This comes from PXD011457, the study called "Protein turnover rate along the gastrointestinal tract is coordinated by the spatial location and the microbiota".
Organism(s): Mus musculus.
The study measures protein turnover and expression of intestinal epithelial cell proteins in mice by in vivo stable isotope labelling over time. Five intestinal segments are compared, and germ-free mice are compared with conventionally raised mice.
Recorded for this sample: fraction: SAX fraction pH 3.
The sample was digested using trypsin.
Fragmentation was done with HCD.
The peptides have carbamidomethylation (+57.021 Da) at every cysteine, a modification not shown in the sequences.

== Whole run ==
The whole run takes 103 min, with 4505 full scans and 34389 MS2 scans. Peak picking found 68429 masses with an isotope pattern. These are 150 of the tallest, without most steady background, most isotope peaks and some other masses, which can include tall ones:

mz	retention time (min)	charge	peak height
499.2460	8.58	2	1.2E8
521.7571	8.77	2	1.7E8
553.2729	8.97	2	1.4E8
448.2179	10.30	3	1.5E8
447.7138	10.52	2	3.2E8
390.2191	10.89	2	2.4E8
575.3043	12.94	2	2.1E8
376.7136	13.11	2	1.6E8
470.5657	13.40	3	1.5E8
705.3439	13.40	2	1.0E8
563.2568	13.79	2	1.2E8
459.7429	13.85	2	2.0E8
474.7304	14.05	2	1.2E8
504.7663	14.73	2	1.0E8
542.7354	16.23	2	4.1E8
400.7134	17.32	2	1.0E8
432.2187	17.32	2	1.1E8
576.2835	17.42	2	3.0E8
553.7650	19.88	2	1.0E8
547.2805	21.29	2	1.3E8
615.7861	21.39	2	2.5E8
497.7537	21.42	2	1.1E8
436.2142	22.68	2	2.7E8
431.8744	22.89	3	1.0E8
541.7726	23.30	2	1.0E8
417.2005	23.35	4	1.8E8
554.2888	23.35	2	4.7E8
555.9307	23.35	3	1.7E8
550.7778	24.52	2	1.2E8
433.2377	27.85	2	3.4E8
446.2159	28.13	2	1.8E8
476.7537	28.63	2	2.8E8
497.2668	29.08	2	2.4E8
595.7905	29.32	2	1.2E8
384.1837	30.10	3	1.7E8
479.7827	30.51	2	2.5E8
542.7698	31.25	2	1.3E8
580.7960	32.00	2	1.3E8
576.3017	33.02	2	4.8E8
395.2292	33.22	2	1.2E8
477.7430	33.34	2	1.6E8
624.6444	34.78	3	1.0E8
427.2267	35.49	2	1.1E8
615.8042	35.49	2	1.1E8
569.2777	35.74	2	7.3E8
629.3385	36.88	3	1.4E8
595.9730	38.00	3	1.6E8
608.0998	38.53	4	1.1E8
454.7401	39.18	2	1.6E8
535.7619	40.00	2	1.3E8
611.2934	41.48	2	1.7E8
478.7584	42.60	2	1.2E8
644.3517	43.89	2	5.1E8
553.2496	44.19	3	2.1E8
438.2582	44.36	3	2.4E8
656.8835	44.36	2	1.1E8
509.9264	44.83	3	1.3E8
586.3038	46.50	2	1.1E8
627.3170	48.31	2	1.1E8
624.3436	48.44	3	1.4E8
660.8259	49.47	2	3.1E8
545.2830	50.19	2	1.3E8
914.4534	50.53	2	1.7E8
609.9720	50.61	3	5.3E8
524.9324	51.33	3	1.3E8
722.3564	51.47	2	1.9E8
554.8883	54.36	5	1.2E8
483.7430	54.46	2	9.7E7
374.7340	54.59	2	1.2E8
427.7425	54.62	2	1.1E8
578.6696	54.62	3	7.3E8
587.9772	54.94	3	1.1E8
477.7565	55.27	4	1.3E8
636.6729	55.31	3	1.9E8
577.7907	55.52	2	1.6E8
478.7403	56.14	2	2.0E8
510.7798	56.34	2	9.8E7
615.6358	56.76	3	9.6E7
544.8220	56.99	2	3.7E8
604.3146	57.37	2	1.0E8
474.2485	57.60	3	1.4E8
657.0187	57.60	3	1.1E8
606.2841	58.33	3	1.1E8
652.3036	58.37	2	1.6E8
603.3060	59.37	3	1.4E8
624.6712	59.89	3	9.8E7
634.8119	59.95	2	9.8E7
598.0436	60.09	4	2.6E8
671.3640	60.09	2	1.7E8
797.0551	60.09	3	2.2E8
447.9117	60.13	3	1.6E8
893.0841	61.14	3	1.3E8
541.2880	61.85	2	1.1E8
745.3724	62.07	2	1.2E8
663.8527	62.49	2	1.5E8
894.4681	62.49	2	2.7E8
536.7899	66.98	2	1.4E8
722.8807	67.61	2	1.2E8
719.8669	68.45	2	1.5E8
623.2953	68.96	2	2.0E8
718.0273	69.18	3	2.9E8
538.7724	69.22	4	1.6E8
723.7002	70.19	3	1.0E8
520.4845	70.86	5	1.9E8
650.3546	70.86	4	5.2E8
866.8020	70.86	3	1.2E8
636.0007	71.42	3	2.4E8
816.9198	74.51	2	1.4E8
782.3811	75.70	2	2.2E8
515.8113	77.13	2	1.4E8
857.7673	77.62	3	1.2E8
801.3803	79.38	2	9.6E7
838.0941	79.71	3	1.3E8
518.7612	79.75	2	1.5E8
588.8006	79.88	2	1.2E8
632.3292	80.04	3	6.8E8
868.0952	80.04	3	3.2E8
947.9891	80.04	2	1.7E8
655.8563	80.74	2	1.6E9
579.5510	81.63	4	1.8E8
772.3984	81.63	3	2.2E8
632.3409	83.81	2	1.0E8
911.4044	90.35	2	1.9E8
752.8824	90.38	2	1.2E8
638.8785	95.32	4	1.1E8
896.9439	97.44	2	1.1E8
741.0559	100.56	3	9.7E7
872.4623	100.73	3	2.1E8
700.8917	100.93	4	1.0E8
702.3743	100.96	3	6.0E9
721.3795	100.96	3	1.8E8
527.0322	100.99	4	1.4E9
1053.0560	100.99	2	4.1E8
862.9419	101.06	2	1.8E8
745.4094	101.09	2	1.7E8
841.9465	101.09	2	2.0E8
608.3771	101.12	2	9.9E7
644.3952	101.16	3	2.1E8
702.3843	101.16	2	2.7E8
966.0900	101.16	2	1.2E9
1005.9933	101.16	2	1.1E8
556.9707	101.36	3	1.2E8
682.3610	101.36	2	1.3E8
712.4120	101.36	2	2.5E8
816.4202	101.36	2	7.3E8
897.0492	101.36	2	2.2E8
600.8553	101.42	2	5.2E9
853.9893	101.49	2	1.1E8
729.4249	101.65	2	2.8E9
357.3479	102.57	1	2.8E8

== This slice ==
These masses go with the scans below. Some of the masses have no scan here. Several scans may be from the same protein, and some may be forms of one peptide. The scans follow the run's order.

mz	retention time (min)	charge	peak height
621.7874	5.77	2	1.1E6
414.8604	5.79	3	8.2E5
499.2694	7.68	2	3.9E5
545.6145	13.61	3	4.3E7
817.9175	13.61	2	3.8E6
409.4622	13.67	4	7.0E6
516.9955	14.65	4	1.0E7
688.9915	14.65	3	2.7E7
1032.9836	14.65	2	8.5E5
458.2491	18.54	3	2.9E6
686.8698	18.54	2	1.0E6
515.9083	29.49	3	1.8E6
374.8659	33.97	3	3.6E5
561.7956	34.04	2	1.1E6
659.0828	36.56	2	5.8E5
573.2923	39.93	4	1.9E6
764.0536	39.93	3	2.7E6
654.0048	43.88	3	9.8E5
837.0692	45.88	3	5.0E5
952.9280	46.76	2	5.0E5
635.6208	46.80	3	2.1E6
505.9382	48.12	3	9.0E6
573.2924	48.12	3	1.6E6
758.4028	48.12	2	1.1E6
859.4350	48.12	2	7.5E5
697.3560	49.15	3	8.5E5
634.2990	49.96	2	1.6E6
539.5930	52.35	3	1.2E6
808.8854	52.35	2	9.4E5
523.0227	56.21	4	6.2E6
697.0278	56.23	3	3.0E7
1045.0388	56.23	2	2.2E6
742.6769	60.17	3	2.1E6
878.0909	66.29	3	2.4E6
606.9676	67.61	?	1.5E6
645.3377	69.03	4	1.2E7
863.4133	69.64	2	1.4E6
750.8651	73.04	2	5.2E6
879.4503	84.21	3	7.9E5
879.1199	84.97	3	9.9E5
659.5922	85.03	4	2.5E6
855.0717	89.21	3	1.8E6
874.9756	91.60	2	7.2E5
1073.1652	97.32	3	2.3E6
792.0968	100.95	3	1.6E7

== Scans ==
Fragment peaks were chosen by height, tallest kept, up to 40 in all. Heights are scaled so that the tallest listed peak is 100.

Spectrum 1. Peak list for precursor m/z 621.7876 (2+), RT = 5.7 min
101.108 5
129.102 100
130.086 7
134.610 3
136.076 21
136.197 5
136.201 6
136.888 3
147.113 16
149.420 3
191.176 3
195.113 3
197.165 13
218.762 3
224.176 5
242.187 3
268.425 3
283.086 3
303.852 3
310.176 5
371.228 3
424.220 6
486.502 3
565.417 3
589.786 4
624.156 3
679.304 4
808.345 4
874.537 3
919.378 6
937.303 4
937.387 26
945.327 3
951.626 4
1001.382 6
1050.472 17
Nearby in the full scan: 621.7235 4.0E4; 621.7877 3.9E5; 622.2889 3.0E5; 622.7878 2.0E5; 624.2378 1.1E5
Peptide matches:
  KLEEGM(ox)DNYK (prob. 0.99)
Fragment matches:
a1	101.108
y1-H2O	129.102
y1-NH3	130.086
Imm-Y	136.076
y1	147.113
b2-H2O	224.176
b2	242.187
y2	310.176
b3	371.228
y3	424.220
prec-CH4SO 2+	589.786
y6-CH4SO	679.304
y7-CH4SO	808.345
y8-CH4SO	937.387
y8	1001.382
y9-CH4SO	1050.472

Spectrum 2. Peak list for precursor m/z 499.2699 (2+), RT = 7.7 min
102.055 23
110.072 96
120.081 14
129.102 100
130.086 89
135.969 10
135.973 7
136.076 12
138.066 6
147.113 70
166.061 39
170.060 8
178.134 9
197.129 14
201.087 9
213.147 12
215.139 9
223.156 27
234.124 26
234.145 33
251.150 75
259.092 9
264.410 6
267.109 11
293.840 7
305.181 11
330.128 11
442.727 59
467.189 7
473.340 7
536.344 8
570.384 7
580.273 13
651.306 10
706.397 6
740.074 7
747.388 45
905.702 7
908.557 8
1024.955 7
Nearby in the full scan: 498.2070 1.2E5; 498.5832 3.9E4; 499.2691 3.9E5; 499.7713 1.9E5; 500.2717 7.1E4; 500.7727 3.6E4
Peptide matches:
  LHAEELASK (prob. 0.99)
Fragment matches:
Imm-E	102.055
Imm-H	110.072
y1-H2O	129.102
y1-NH3	130.086
y1	147.113
internal AE	201.087
a2	223.156
y2	234.145
b2	251.150
internal EE	259.092
y3	305.181
internal AEE	330.128
y8 2+	442.727
internal HAEE	467.189
b5	580.273
y7	747.388

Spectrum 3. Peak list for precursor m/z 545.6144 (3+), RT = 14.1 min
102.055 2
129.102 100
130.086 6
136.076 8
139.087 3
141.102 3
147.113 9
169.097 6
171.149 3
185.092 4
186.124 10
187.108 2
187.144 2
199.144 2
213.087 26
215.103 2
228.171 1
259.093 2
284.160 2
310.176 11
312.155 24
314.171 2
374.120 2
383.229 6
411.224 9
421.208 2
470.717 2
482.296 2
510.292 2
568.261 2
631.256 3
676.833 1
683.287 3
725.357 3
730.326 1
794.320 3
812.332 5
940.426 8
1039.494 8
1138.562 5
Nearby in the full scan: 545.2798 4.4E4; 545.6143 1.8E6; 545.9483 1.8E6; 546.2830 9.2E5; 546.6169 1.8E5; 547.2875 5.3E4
Peptide matches:
  GKPDVVVKEDEEYK (prob. 0.99)
Fragment matches:
Imm-E	102.055
y1-H2O	129.102
y1-NH3	130.086
Imm-Y	136.076
y1	147.113
b2-NH3	169.097
b2	186.124
y2	310.176
internal PDV	312.155
internal DVV	314.171
internal EDE	374.120
internal PDVV	411.224
y3-H2O	421.208
y7 2+	470.717
internal PDVVV	510.292
y4	568.261
y11 2+	676.833
y5	683.287
y12 2+	725.357
y6-H2O	794.320
y6	812.332
y7	940.426
y8	1039.494
y9	1138.562

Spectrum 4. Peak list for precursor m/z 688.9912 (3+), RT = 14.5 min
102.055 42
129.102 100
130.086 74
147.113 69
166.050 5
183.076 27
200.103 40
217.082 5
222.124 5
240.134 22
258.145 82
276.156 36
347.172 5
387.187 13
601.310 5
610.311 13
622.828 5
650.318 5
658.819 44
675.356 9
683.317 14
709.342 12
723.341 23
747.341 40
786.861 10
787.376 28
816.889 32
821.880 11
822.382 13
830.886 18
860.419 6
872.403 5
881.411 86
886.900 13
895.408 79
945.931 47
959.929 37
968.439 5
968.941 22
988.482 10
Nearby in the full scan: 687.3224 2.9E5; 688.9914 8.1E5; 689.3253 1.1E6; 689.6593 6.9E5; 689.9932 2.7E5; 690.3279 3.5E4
Peptide matches:
  AQFERDLQGRDEQSEEK (prob. 0.99)
Fragment matches:
Imm-E	102.055
y1-H2O	129.102
y1-NH3	130.086
y1	147.113
b2-NH3	183.076
b2	200.103
internal SE	217.082
y2-H2O	258.145
y2	276.156
b3	347.172
y3-H2O	387.187
b10 2+	601.310
b11 2+	658.819
prec-NH3 3+	683.317
b12 2+	723.341
b6	747.341
y13-NH3 2+	786.861
b13 2+	787.376
b14-H2O 2+	821.880
b14-H2O 2+ 13C	822.382
b14 2+	830.886
b7	860.419
b15-NH3 2+	886.900
b15 2+	895.408
b16 2+	959.929
b8	988.482

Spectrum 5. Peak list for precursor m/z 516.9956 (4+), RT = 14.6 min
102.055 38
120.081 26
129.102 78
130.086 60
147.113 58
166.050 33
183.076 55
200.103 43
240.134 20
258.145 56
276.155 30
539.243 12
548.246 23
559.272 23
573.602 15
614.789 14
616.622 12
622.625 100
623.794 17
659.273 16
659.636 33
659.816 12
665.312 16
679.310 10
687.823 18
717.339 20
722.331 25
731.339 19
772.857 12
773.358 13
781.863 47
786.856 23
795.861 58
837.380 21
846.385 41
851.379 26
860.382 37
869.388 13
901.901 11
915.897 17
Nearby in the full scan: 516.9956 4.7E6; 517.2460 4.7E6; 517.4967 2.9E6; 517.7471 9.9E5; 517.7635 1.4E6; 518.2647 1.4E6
The same neutral mass as scan 4, at another charge and at about the same time. The peaks in common include scan 4's b2, y1 and y2.
Peptide matches:
  AQFERDLQGRDEQSEEK (prob. 0.99)
Fragment matches:
Imm-E	102.055
Imm-F	120.081
y1-H2O	129.102
y1-NH3	130.086
y1	147.113
b2-NH3	183.076
b2	200.103
y2-H2O	258.145
y2	276.155
y9 2+	539.243
internal FERD	548.246
y14 3+	573.602
y15 3+	622.625
y11 2+	659.816
y16 3+	665.312

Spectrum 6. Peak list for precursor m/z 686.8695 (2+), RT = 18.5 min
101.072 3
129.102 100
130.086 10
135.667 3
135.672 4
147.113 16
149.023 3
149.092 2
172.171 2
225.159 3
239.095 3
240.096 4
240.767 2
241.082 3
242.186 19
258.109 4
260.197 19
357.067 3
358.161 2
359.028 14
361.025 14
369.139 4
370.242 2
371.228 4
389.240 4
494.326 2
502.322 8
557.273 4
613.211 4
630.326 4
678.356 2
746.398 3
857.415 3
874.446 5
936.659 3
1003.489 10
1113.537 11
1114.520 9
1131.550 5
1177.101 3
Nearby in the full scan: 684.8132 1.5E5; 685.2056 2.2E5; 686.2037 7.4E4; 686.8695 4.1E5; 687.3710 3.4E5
Peptide matches:
  LKQEQEDLELK (prob. 0.99)
Fragment matches:
Imm-Q	101.072
y1-H2O	129.102
y1-NH3	130.086
y1	147.113
b2-NH3	225.159
internal QE-H2O	240.096
b2	242.186
internal QE	258.109
y2	260.197
internal EDL	358.161
b3	370.242
y3-H2O	371.228
y3	389.240
y4	502.322
b9 2+	557.273
y10 2+	630.326
prec-NH3 2+	678.356
y6	746.398
y7-NH3	857.415
y7	874.446
y8	1003.489
b9	1113.537
y9-NH3	1114.520
y9	1131.550

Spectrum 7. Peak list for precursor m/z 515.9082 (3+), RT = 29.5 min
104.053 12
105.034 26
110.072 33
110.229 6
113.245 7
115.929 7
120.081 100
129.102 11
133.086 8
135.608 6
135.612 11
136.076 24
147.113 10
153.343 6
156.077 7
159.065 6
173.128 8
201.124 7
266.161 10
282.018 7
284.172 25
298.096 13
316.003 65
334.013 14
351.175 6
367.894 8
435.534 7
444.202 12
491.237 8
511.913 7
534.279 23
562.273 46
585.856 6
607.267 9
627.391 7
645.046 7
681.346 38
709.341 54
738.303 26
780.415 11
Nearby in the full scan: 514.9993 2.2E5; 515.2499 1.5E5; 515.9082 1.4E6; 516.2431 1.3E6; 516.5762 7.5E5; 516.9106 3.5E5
Peptide matches:
  NRGYAFVMYCHK (prob. 0.99)
Fragment matches:
Imm-M	104.053
Imm-H	110.072
Imm-F	120.081
y1-H2O	129.102
Imm-Y	136.076
y1	147.113
b3-NH3 2+	156.077
y2-H2O	266.161
y2	284.172
internal CH	298.096
y3	444.202
b4	491.237
a5	534.279
b5	562.273
y4	607.267
a6	681.346
b6	709.341
y5	738.303

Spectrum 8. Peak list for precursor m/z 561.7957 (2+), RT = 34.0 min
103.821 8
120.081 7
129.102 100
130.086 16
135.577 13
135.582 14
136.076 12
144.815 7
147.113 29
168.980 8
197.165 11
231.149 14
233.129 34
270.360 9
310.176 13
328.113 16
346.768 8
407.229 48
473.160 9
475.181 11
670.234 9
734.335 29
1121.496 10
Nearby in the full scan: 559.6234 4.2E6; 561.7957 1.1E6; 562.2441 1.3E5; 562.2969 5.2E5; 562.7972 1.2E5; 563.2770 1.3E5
Peptide matches:
  KLFPDDPYK (prob. 0.99)
Fragment matches:
Imm-F	120.081
y1-H2O	129.102
y1-NH3	130.086
Imm-Y	136.076
y1	147.113
y2	310.176
internal PDD	328.113
y3	407.229
internal FPDD	475.181
y6	734.335

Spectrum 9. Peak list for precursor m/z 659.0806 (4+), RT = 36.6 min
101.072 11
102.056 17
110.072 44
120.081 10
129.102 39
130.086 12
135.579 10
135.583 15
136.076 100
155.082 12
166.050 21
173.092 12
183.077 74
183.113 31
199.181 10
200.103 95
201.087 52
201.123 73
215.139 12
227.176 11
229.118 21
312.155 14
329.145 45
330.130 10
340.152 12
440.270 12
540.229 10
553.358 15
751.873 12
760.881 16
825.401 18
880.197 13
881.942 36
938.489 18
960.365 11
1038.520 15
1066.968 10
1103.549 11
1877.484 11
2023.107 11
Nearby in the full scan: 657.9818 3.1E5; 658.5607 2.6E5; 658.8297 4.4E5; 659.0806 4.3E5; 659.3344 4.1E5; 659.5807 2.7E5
Peptide matches:
  AQEVEAELLESHQEETQQLHRK picked at isotope +1 (prob. 0.90)
Fragment matches:
Imm-Q	101.072
Imm-E	102.056
Imm-H	110.072
y1-H2O	129.102
y1-NH3	130.086
internal EA-CO	173.092
b2-NH3	183.077
internal LL-CO	199.181
b2	200.103
internal EA	201.087
internal EV-CO	201.123
internal LL	227.176
internal EV	229.118
b3	329.145
internal EAE	330.130
y3	440.270
b5-NH3	540.229
y4	553.358
y12-H2O 2+	751.873
y12 2+	760.881
y13 2+	825.401
y14 2+	881.942
y15 2+	938.489
y17 2+	1038.520

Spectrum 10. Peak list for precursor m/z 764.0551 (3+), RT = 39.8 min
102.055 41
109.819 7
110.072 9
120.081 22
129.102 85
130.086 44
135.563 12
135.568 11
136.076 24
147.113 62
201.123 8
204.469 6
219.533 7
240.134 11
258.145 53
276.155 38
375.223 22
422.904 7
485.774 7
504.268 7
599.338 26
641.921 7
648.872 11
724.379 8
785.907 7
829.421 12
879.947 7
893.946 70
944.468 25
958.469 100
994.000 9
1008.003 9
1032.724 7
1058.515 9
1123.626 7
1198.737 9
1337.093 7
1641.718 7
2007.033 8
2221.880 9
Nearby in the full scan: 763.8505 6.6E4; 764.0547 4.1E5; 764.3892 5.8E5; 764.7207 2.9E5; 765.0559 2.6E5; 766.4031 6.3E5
Peptide matches:
  SDRLRTIQLNVCNSEEVEK (prob. 0.99)
Fragment matches:
Imm-E	102.055
y1-H2O	129.102
y1-NH3	130.086
y1	147.113
y2-H2O	258.145
y2	276.155
y3	375.223
b8 2+	485.774
y4	504.268
b10 2+	599.338
b11 2+	648.872
b13 2+	785.907
b14 2+	829.421
b15 2+	893.946
b16 2+	958.469
b17 2+	1008.003

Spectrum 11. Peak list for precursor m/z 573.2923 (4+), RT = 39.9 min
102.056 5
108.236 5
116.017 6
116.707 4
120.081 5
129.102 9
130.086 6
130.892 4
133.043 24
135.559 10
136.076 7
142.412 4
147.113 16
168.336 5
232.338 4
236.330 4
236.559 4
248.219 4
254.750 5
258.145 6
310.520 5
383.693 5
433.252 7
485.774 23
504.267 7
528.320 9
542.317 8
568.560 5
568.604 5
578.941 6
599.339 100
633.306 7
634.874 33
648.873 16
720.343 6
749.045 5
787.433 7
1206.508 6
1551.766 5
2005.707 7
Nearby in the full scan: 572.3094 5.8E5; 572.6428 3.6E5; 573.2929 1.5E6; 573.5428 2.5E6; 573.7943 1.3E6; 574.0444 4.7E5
The same neutral mass as scan 10, at another charge and at about the same time. Shared peaks include scan 10's b8 2+, b10 2+, b11 2+, y1 and y4.
Peptide matches:
  SDRLRTIQLNVCNSEEVEK (prob. 0.90)
Fragment matches:
Imm-E	102.056
y1-H2O	129.102
y1-NH3	130.086
Imm-C(cam)	133.043
y1	147.113
y2-H2O	258.145
b8 2+	485.774
y4	504.267
b9 2+	542.317
b10 2+	599.339
y5	633.306
b11 2+	648.873
y6	720.343

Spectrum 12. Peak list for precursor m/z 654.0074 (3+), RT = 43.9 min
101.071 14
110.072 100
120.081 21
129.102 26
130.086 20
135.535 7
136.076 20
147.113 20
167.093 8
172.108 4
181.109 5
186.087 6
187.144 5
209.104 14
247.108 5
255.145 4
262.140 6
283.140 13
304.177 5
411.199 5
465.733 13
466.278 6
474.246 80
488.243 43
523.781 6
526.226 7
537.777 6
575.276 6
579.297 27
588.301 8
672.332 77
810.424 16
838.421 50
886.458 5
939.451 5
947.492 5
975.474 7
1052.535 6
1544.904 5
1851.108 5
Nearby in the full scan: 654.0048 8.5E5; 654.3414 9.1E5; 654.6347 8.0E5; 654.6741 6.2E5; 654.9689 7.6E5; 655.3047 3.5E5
Peptide matches:
  YRFLSNGHVTIPGQQDK (prob. 0.99)
Fragment matches:
Imm-Q	101.071
Imm-H	110.072
Imm-F	120.081
y1-H2O	129.102
y1-NH3	130.086
Imm-Y	136.076
y1	147.113
internal GQ	186.087
y2	262.140
internal PGQ	283.140
internal RF	304.177
b7-NH3 2+	411.199
b8 2+	488.243
internal PGQQD	526.226
b9 2+	537.777
y5	575.276
b10-H2O 2+	579.297
b10 2+	588.301
y6	672.332
a7	810.424
b7	838.421
y8	886.458
b8	975.474

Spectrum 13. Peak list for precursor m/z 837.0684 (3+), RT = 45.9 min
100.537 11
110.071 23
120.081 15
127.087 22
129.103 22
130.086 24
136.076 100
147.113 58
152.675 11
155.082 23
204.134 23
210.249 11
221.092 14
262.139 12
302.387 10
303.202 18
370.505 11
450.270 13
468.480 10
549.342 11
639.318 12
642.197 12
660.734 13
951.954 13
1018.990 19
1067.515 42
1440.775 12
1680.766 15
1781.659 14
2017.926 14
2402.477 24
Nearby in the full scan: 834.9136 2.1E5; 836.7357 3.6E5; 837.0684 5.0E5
Peptide matches:
  YGGPPPGWEGPHPQRGCEVFVGK picked at isotope +1 (prob. 0.90)
Fragment matches:
Imm-H	110.071
Imm-F	120.081
internal GP-CO	127.087
y1-H2O	129.103
y1-NH3	130.086
Imm-Y	136.076
y1	147.113
internal GP	155.082
y2	204.134
b2	221.092
y3	303.202
y4	450.270
y5	549.342
y18 2+	1018.990
y19 2+	1067.515

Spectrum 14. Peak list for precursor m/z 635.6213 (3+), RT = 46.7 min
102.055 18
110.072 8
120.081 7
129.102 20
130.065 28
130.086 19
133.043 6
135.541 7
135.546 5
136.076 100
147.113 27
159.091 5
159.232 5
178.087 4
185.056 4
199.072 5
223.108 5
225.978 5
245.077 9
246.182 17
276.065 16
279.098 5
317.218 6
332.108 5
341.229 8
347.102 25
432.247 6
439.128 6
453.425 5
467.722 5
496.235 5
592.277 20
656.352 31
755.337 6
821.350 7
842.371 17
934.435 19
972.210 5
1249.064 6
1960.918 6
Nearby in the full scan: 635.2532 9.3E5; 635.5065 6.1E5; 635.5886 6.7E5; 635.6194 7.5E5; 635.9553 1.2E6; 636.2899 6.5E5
Peptide matches:
  LARWEYDESYCDAVK (prob. 0.99)
Fragment matches:
Imm-E	102.055
y1-H2O	129.102
y1-NH3	130.086
Imm-C(cam)	133.043
Imm-Y	136.076
y1	147.113
Imm-W	159.091
internal DE	245.077
y2	246.182
internal CD	276.065
internal YD	279.098
y3	317.218
internal DES	332.108
b3	341.229
internal CDA	347.102
y4	432.247
internal YCD	439.128
b7 2+	467.722
y5	592.277
b5	656.352
y6	755.337
y7	842.371
b7	934.435

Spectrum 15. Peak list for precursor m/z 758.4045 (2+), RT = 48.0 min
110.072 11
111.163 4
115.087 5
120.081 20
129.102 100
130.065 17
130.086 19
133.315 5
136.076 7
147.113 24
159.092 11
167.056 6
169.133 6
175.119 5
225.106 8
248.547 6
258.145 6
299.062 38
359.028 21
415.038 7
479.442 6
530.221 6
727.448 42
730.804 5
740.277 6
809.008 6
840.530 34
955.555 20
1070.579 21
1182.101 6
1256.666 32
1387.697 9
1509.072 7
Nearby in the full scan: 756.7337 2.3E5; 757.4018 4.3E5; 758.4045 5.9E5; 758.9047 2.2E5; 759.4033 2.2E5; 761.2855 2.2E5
Peptide matches:
  KMWDDLPEVVRK (prob. 0.99)
Fragment matches:
y1-H2O	129.102
y1-NH3	130.086
y1	147.113
Imm-W	159.092
internal WDDL	530.221
y6	727.448
y7	840.530
y8	955.555
y9	1070.579
y10	1256.666
y11	1387.697

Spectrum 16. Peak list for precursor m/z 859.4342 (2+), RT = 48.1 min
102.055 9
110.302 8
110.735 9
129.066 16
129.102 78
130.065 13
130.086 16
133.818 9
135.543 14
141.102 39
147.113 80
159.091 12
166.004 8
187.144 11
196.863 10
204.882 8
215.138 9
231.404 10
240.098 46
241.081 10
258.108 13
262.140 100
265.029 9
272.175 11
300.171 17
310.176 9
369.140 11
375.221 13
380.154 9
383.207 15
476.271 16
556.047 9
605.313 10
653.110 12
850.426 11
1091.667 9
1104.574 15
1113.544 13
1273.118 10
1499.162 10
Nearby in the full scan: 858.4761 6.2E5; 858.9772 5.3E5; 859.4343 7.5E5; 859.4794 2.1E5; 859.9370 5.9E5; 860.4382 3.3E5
Peptide matches:
  EQELERTVQETIDK (prob. 0.90)
Fragment matches:
a1	102.055
y1-H2O	129.102
y1-NH3	130.086
y1	147.113
internal TI-CO	187.144
internal TI	215.138
b2-H2O	240.098
b2-NH3	241.081
b2	258.108
y2	262.140
b3-H2O	369.140
y3	375.221
y4	476.271
y5	605.313
prec-H2O 2+	850.426
b9	1113.544

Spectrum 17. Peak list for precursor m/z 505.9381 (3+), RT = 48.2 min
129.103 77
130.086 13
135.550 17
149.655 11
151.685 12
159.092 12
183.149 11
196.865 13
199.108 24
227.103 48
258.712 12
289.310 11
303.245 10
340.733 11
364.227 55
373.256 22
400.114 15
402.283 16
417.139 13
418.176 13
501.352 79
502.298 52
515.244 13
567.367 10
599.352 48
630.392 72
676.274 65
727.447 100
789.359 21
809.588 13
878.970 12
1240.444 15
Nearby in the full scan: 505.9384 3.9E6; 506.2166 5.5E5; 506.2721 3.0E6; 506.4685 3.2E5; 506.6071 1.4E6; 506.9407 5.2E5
Peptide matches:
  KMWDDLPEVVRK (prob. 0.90)
Fragment matches:
y1-H2O	129.103
y1-NH3	130.086
Imm-W	159.092
internal PE-CO	199.108
internal PE	227.103
y6 2+	364.227
y3	402.283
internal WDD	417.139
y4	501.352
y5	630.392
b5	676.274
y6	727.447
b6	789.359

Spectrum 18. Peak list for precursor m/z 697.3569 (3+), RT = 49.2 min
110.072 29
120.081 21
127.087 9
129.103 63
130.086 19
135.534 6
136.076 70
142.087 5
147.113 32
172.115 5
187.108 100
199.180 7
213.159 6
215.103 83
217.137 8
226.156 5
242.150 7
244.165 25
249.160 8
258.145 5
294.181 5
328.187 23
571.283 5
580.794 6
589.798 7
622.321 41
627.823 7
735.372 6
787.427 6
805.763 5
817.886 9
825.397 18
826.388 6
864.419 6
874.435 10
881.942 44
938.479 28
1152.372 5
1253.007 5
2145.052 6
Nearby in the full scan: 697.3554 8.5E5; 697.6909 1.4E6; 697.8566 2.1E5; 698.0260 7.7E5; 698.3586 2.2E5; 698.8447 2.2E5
Peptide matches:
  DVLLQVEDERRN(deam)AEQFK (prob. 0.50)
  DVLLQVEDERR(cit)NAEQFK (prob. 0.30)
The site of the modification is ambiguous.
Fragment matches for the first candidate:
Imm-F	120.081
y1-H2O	129.103
y1-NH3	130.086
y1	147.113
a2	187.108
internal VL	213.159
b2	215.103
internal LQ	242.150
y2	294.181
b3	328.187
y9-H2O 2+	580.794
y9 2+	589.798
y5	622.321
y13 2+	825.397
y14 2+	881.942
y15 2+	938.479

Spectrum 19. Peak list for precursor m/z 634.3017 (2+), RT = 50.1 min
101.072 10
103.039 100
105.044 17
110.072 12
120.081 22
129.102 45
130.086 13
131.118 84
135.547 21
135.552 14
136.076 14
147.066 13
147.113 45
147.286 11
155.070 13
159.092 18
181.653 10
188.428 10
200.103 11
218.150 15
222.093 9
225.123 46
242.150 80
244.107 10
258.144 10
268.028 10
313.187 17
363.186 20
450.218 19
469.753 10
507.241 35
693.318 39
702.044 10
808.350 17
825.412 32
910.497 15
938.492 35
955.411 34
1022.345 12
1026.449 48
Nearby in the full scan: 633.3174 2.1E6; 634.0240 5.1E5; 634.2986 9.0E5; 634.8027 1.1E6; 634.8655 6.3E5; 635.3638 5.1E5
Peptide matches:
  LQAFDWGSSEK (prob. 0.99)
Fragment matches:
Imm-Q	101.072
Imm-F	120.081
y1-H2O	129.102
y1-NH3	130.086
y1	147.113
Imm-W	159.092
internal QA	200.103
b2-NH3	225.123
b2	242.150
internal WG	244.107
y2-H2O	258.144
b3	313.187
y3	363.186
y4	450.218
y5	507.241
y6	693.318
y7	808.350
y8	955.411
y9	1026.449

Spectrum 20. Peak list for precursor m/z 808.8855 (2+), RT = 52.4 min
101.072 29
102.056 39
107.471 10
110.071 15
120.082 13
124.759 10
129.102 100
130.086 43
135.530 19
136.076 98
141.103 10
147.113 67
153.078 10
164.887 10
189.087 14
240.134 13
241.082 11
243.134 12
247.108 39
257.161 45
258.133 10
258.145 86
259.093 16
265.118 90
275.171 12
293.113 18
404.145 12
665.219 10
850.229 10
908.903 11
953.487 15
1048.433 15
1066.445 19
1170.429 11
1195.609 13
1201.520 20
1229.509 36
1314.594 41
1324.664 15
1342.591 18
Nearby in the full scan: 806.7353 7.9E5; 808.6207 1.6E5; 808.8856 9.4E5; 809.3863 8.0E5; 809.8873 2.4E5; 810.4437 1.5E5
Peptide matches:
  EYEEIMRDYIQK (prob. 0.99)
Fragment matches:
Imm-Q	101.072
a1	102.056
y1-H2O	129.102
y1-NH3	130.086
Imm-Y	136.076
y1	147.113
internal EE-H2O	241.082
internal EI	243.134
y2-H2O	257.161
y2-NH3	258.145
internal EE	259.093
a2	265.118
y2	275.171
b2	293.113
b3-H2O	404.145
y7	953.487
b8-H2O	1048.433
b8	1066.445
y9	1195.609
a9	1201.520
b9	1229.509
a10	1314.594
y10	1324.664
b10	1342.591

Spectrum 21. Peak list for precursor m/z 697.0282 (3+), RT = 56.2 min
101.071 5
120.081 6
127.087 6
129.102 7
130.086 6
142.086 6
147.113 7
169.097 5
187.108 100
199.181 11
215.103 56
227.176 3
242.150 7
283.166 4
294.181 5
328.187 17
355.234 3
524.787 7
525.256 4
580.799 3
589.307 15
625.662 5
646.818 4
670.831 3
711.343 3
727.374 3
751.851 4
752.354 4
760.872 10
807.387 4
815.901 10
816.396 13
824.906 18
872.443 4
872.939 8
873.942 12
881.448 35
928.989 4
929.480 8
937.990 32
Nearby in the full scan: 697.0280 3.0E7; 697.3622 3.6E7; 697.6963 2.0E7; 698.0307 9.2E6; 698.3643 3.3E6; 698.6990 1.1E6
Peptide matches:
  DVLLQVEDERRNAEQFK (prob. 0.99)
Fragment matches:
Imm-Q	101.071
Imm-F	120.081
y1-H2O	129.102
y1-NH3	130.086
y1	147.113
a2	187.108
internal LL-CO	199.181
b2	215.103
internal LL	227.176
internal LQ	242.150
y2	294.181
b3	328.187
internal LLQ	355.234
y8 2+	524.787
y9-NH3 2+	580.799
y9 2+	589.307
y15 3+	625.662
y10 2+	646.818
y11 2+	711.343
y12 2+	760.872
y13-H2O 2+	815.901
y13-NH3 2+	816.396
y13 2+	824.906
y14-H2O 2+	872.443
y14-NH3 2+	872.939
y14 2+	881.448
y15-H2O 2+	928.989
y15-NH3 2+	929.480
y15 2+	937.990

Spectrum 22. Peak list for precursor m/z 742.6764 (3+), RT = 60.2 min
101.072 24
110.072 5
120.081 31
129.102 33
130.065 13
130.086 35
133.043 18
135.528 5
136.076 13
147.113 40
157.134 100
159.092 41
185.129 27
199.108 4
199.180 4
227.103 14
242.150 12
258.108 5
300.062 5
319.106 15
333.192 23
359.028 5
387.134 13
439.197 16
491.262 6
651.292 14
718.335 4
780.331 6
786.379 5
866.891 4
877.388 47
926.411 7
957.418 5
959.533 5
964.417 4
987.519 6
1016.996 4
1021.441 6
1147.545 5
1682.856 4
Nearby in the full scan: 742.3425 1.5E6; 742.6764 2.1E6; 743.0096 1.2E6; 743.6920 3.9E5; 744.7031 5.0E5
Peptide matches:
  ALQELREFCNSPECSAWK picked at isotope +1 (prob. 0.75)
  ALQELREFCN(deam)SPECSAWK (prob. 0.20)
Either deamidation, or the instrument picked a heavier isotope.
Fragment matches for the first candidate:
Imm-Q	101.072
Imm-F	120.081
y1-H2O	129.102
y1-NH3	130.086
Imm-C(cam)	133.043
y1	147.113
a2	157.134
Imm-W	159.092
b2	185.129
internal PE-CO	199.108
internal PE	227.103
internal LQ	242.150
internal QE	258.108
internal CSA	319.106
y2	333.192
internal PEC	387.134
y7 2+	439.197
y4	491.262
y5	651.292
y6	780.331
y7	877.388
a8	959.533
y8	964.417
b8	987.519

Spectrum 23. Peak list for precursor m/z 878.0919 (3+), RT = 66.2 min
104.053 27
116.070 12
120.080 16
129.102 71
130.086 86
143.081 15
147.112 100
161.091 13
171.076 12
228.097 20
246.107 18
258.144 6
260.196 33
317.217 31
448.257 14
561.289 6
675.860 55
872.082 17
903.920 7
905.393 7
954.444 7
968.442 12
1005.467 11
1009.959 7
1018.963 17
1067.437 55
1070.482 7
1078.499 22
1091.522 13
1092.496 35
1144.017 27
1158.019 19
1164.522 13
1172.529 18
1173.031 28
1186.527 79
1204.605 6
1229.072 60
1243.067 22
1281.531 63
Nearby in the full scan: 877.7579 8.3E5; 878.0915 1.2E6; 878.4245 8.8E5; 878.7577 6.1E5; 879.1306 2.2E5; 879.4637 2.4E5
Peptide matches:
  STGMSSRSGTDVDAANLRETFMGLK picked at isotope +1 (prob. 0.90)
Fragment matches:
Imm-M	104.053
Imm-F	120.080
y1-H2O	129.102
y1-NH3	130.086
internal AA	143.081
y1	147.112
a2	161.091
b2-H2O	171.076
b3-H2O	228.097
b3	246.107
y2	260.196
y3	317.217
y4	448.257
y12 2+	675.860
prec-NH3 3+	872.082
b18 2+	903.920
b19 2+	968.442
b20-H2O 2+	1009.959
b20 2+	1018.963
b11	1067.437
b21 2+	1092.496
b22 2+	1158.019
b23 2+	1186.527
b24 2+	1243.067
b13	1281.531

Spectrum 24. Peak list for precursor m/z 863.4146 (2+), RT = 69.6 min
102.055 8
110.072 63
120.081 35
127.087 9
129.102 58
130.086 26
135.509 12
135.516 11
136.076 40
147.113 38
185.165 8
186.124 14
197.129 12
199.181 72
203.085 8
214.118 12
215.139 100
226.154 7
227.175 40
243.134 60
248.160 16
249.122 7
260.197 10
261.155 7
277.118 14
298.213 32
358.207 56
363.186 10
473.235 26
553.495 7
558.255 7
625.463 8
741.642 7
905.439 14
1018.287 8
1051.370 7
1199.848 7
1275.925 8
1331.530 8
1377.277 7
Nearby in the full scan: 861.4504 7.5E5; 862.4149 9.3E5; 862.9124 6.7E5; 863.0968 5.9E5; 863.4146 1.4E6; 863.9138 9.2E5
Peptide matches:
  LIAMYNDGAEVWDTK (prob. 0.75)
Fragment matches:
Imm-E	102.055
y1-H2O	129.102
y1-NH3	130.086
Imm-Y	136.076
y1	147.113
a2	199.181
b2	227.175
y2	248.160
b3	298.213
y3	363.186
y8	905.439

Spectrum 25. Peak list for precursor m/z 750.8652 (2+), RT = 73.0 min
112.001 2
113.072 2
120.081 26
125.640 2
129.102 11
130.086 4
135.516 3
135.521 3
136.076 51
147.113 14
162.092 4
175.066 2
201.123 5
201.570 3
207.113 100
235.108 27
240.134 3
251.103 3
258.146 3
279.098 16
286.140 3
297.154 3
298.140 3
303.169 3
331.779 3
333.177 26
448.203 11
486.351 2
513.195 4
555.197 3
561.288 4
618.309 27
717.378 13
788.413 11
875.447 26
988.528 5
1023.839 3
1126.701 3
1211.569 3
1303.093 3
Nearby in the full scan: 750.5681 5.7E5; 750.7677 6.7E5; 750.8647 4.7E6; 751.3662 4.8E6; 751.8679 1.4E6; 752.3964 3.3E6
Peptide matches:
  SFYDLSAVGLDGEK (prob. 0.99)
Fragment matches:
Imm-F	120.081
y1-H2O	129.102
y1-NH3	130.086
Imm-Y	136.076
y1	147.113
internal LS	201.123
a2	207.113
b2	235.108
internal YD-CO	251.103
y2-H2O	258.146
internal YD	279.098
internal GLD	286.140
y3	333.177
y4	448.203
b4	513.195
y5	561.288
y6	618.309
y7	717.378
y8	788.413
y9	875.447
y10	988.528

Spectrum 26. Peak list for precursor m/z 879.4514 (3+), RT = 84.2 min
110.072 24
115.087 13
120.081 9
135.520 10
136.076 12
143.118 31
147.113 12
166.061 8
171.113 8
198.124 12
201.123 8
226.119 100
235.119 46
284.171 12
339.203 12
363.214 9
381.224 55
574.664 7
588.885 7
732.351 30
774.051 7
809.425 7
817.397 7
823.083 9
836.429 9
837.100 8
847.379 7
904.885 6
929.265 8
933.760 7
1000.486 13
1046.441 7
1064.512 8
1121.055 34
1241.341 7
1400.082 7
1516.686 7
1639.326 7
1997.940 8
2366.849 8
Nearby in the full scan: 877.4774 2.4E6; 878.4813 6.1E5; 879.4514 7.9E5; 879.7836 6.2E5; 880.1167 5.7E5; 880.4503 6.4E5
Peptide matches:
  AVPQLQGYLRSQFSLTN(deam)GMYPHK (prob. 0.90)
Fragment matches:
Imm-H	110.072
Imm-F	120.081
Imm-Y	136.076
a2	143.118
y1	147.113
b2	171.113
internal PQ-CO	198.124
internal SL	201.123
internal PQ	226.119
internal PH	235.119
y2	284.171
internal PQL	339.203
y3-H2O	363.214
y3	381.224
y6	732.351
y7	847.379
y17 2+	1000.486
y18 2+	1064.512
y19 2+	1121.055

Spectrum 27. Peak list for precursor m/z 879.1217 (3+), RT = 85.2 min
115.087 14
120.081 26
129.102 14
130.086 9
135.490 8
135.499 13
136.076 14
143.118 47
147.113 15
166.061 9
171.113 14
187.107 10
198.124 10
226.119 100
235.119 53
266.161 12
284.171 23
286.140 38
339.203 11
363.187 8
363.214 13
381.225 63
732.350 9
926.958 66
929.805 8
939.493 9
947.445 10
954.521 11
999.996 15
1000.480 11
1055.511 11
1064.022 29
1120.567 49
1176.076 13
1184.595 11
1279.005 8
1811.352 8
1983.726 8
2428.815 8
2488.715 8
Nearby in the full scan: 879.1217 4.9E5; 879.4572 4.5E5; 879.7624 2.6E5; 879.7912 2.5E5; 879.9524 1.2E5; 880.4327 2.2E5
Compared with scan 26, this peptide measures about 0.99 Da lighter. Shared peaks include that scan's b2, y1, y2, y3 and y6. Shifted by that mass, divided by the ion's charge: scan 26's y17 2+ to 999.996, y18 2+ to 1064.022, y19 2+ to 1120.567.
Peptide matches:
  AVPQLQGYLRSQFSLTNGMYPHK (prob. 0.90)
Fragment matches:
Imm-F	120.081
y1-H2O	129.102
y1-NH3	130.086
Imm-Y	136.076
a2	143.118
y1	147.113
b2	171.113
internal PQ-CO	198.124
internal PQ	226.119
internal PH	235.119
y2-H2O	266.161
y2	284.171
internal PQL	339.203
y3-H2O	363.214
y3	381.225
y6	732.350
y8	947.445
y17 2+	999.996
y18-NH3 2+	1055.511
y18 2+	1064.022
y19 2+	1120.567
y20-NH3 2+	1176.076
y20 2+	1184.595

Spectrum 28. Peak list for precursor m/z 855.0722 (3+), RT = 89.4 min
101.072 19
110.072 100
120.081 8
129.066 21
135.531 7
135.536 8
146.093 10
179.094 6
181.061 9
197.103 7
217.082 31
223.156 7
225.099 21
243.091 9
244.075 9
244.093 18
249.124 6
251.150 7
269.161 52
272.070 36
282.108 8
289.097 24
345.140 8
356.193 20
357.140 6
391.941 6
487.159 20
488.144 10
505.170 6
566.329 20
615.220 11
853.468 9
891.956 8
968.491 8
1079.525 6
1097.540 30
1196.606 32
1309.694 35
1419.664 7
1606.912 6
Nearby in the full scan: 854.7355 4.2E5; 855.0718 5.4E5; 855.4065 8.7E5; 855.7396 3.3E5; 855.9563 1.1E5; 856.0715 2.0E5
Peptide matches:
  QCTDQFGTDTVLVEDRMPLSHL picked at isotope +1 (prob. 0.99)
Fragment matches:
a1	101.072
Imm-H	110.072
Imm-F	120.081
internal SH-CO	197.103
internal TD	217.082
internal SH	225.099
internal DQ	244.093
y2-H2O	251.150
y2	269.161
b2-NH3	272.070
b2	289.097
internal TDQ	345.140
y3	356.193
b4-H2O	487.159
b4-NH3	488.144
b4	505.170
y5	566.329
b5-H2O	615.220
y7	853.468
y16 2+	891.956
y8	968.491
y9-H2O	1079.525
y9	1097.540
y10	1196.606
y11	1309.694

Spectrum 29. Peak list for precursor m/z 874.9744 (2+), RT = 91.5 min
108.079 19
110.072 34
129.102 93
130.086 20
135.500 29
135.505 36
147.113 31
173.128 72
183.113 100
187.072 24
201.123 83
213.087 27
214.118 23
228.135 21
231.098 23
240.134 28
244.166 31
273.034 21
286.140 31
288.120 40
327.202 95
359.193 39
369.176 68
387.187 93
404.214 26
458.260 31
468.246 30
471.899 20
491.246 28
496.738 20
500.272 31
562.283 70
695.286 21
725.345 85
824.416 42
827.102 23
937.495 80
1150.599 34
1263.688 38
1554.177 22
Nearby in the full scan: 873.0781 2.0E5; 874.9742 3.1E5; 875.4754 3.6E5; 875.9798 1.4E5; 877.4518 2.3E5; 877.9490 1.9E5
Peptide matches:
  VTEGVLNVIVYASAADK (prob. 0.99)
Fragment matches:
y1-H2O	129.102
y1-NH3	130.086
y1	147.113
a2	173.128
b2-H2O	183.113
internal EG	187.072
b2	201.123
internal TE-H2O	213.087
internal NV	214.118
internal LN	228.135
internal TE	231.098
internal EGV	286.140
internal TEG	288.120
internal VLN	327.202
a4	359.193
b4-H2O	369.176
b4	387.187
y4	404.214
b5-H2O	468.246
y5	491.246
y6	562.283
y7	725.345
y8	824.416
y9	937.495
y12	1263.688

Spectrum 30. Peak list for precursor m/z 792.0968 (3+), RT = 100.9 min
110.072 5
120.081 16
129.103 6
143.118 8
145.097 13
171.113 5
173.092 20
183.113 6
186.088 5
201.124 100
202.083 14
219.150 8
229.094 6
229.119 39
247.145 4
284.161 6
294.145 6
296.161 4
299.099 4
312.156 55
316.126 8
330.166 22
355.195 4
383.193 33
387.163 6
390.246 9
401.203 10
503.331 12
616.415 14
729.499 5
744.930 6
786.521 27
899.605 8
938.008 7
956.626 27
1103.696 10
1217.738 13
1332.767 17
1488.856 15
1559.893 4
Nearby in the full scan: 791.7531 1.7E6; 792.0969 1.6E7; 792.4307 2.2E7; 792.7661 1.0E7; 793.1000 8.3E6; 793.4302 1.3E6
Peptide matches:
  DLTAVSNNAGVDNFGLGLLLRSK (prob. 0.99)
Fragment matches:
Imm-F	120.081
y1-H2O	129.103
internal AV-CO	143.118
internal TA-CO	145.097
internal AV	171.113
internal TA	173.092
internal NA	186.088
a2	201.124
internal SN	202.083
internal NN	229.094
b2	229.119
b3-H2O	312.156
internal SNN	316.126
b3	330.166
b4-H2O	383.193
internal SNNA	387.163
y3	390.246
b4	401.203
y4	503.331
y5	616.415
y6	729.499
y14 2+	744.930
y7	786.521
y8	899.605
y18 2+	938.008
y9	956.626
y10	1103.696
y11	1217.738
y12	1332.767
y14	1488.856
y15	1559.893

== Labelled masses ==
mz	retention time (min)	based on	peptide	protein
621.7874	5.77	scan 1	KLEEGM(ox)DNYK	Gsto1
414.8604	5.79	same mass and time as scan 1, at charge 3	KLEEGM(ox)DNYK	Gsto1
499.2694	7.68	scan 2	LHAEELASK	Golga4
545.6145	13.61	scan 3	GKPDVVVKEDEEYK	Acat1
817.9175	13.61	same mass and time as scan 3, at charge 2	GKPDVVVKEDEEYK	Acat1
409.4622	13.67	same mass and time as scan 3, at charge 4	GKPDVVVKEDEEYK	Acat1
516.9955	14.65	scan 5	AQFERDLQGRDEQSEEK	Myh9
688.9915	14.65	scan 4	AQFERDLQGRDEQSEEK	Myh9
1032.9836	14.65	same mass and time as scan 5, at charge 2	AQFERDLQGRDEQSEEK	Myh9
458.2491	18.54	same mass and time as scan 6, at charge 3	LKQEQEDLELK	Golga4
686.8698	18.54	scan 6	LKQEQEDLELK	Golga4
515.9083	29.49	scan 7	NRGYAFVMYCHK	Rbm47
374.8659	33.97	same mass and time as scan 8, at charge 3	KLFPDDPYK	Gsto1
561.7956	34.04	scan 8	KLFPDDPYK	Gsto1
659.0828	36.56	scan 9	AQEVEAELLESHQEETQQLHRK picked at isotope +1	Golga4
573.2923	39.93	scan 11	SDRLRTIQLNVCNSEEVEK	Bdh1
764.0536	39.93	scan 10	SDRLRTIQLNVCNSEEVEK	Bdh1
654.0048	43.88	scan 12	YRFLSNGHVTIPGQQDK	Myh9
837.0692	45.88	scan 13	YGGPPPGWEGPHPQRGCEVFVGK picked at isotope +1	Rbm47
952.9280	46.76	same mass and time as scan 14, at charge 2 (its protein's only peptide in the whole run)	LARWEYDESYCDAVK	Fam20b (rests on one peptide)
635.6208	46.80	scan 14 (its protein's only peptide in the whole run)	LARWEYDESYCDAVK	Fam20b (rests on one peptide)
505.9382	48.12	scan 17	KMWDDLPEVVRK	Bdh1
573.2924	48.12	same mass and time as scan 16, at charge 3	EQELERTVQETIDK	Golga4
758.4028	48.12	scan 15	KMWDDLPEVVRK	Bdh1
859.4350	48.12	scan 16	EQELERTVQETIDK	Golga4
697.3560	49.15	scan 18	DVLLQVEDERRN(deam)AEQFK (uncertain)	Myh9, if the peptide is right
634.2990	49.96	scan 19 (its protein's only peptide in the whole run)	LQAFDWGSSEK	Lipa (rests on one peptide)
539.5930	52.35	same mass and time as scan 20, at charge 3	EYEEIMRDYIQK	Ubtf
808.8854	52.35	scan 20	EYEEIMRDYIQK	Ubtf
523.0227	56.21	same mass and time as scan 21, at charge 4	DVLLQVEDERRNAEQFK	Myh9
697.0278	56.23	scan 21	DVLLQVEDERRNAEQFK	Myh9
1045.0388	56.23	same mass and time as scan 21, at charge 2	DVLLQVEDERRNAEQFK	Myh9
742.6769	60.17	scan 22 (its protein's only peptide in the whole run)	ALQELREFCNSPECSAWK picked at isotope +1 (uncertain)	Nemp1 (rests on one peptide)
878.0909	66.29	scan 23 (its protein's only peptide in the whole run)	STGMSSRSGTDVDAANLRETFMGLK picked at isotope +1	Casp3 (rests on one peptide)
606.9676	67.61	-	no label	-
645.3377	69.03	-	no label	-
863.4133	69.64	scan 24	LIAMYNDGAEVWDTK (uncertain)	Wdr11, if the peptide is right
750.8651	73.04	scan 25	SFYDLSAVGLDGEK	Gpx2
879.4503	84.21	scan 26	AVPQLQGYLRSQFSLTN(deam)GMYPHK	Rpl6
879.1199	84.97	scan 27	AVPQLQGYLRSQFSLTNGMYPHK	Rpl6
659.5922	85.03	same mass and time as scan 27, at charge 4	AVPQLQGYLRSQFSLTNGMYPHK	Rpl6
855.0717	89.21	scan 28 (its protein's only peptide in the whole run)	QCTDQFGTDTVLVEDRMPLSHL picked at isotope +1	Fam20b (rests on one peptide)
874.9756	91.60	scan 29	VTEGVLNVIVYASAADK	Rbm47
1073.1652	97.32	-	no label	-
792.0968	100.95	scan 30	DLTAVSNNAGVDNFGLGLLLRSK	Oxct1

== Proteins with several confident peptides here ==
- Scans 1 and 8: 2 peptides of Glutathione S-transferase omega-1 (Gsto1, O09131). These scans cover residues 101-109 and 152-161 of its 240 residues.
- Scans 2, 6, 9 and 16: 4 peptides of Golgin subfamily A member 4 (Golga4, Q91VW5). These scans cover residues 504-512, 1990-2000 and 2020-2055 of its 2238 residues.
- Scans 4, 5, 12 and 21: 3 peptides of Myosin-9 (Myh9, Q8VDD5). These scans cover residues 300-316, 1567-1583 and 1846-1862 of its 1960 residues. Scan 18 may belong here too.
- Scans 7, 13 and 29: 3 peptides of RNA-binding protein 47 (Rbm47, Q91WT8). These scans cover residues 55-77, 110-121 and 174-190 of its 590 residues.
- Scans 10, 11, 15 and 17: 2 peptides of D-beta-hydroxybutyrate dehydrogenase, mitochondrial (Bdh1, Q80XN0). These scans cover residues 104-122 and 259-270 of its 343 residues.
- Scans 14 and 28: 2 peptides of Glycosaminoglycan xylosylkinase (Fam20b, Q8VCS3). These scans cover residues 247-261 and 388-409 of its 409 residues.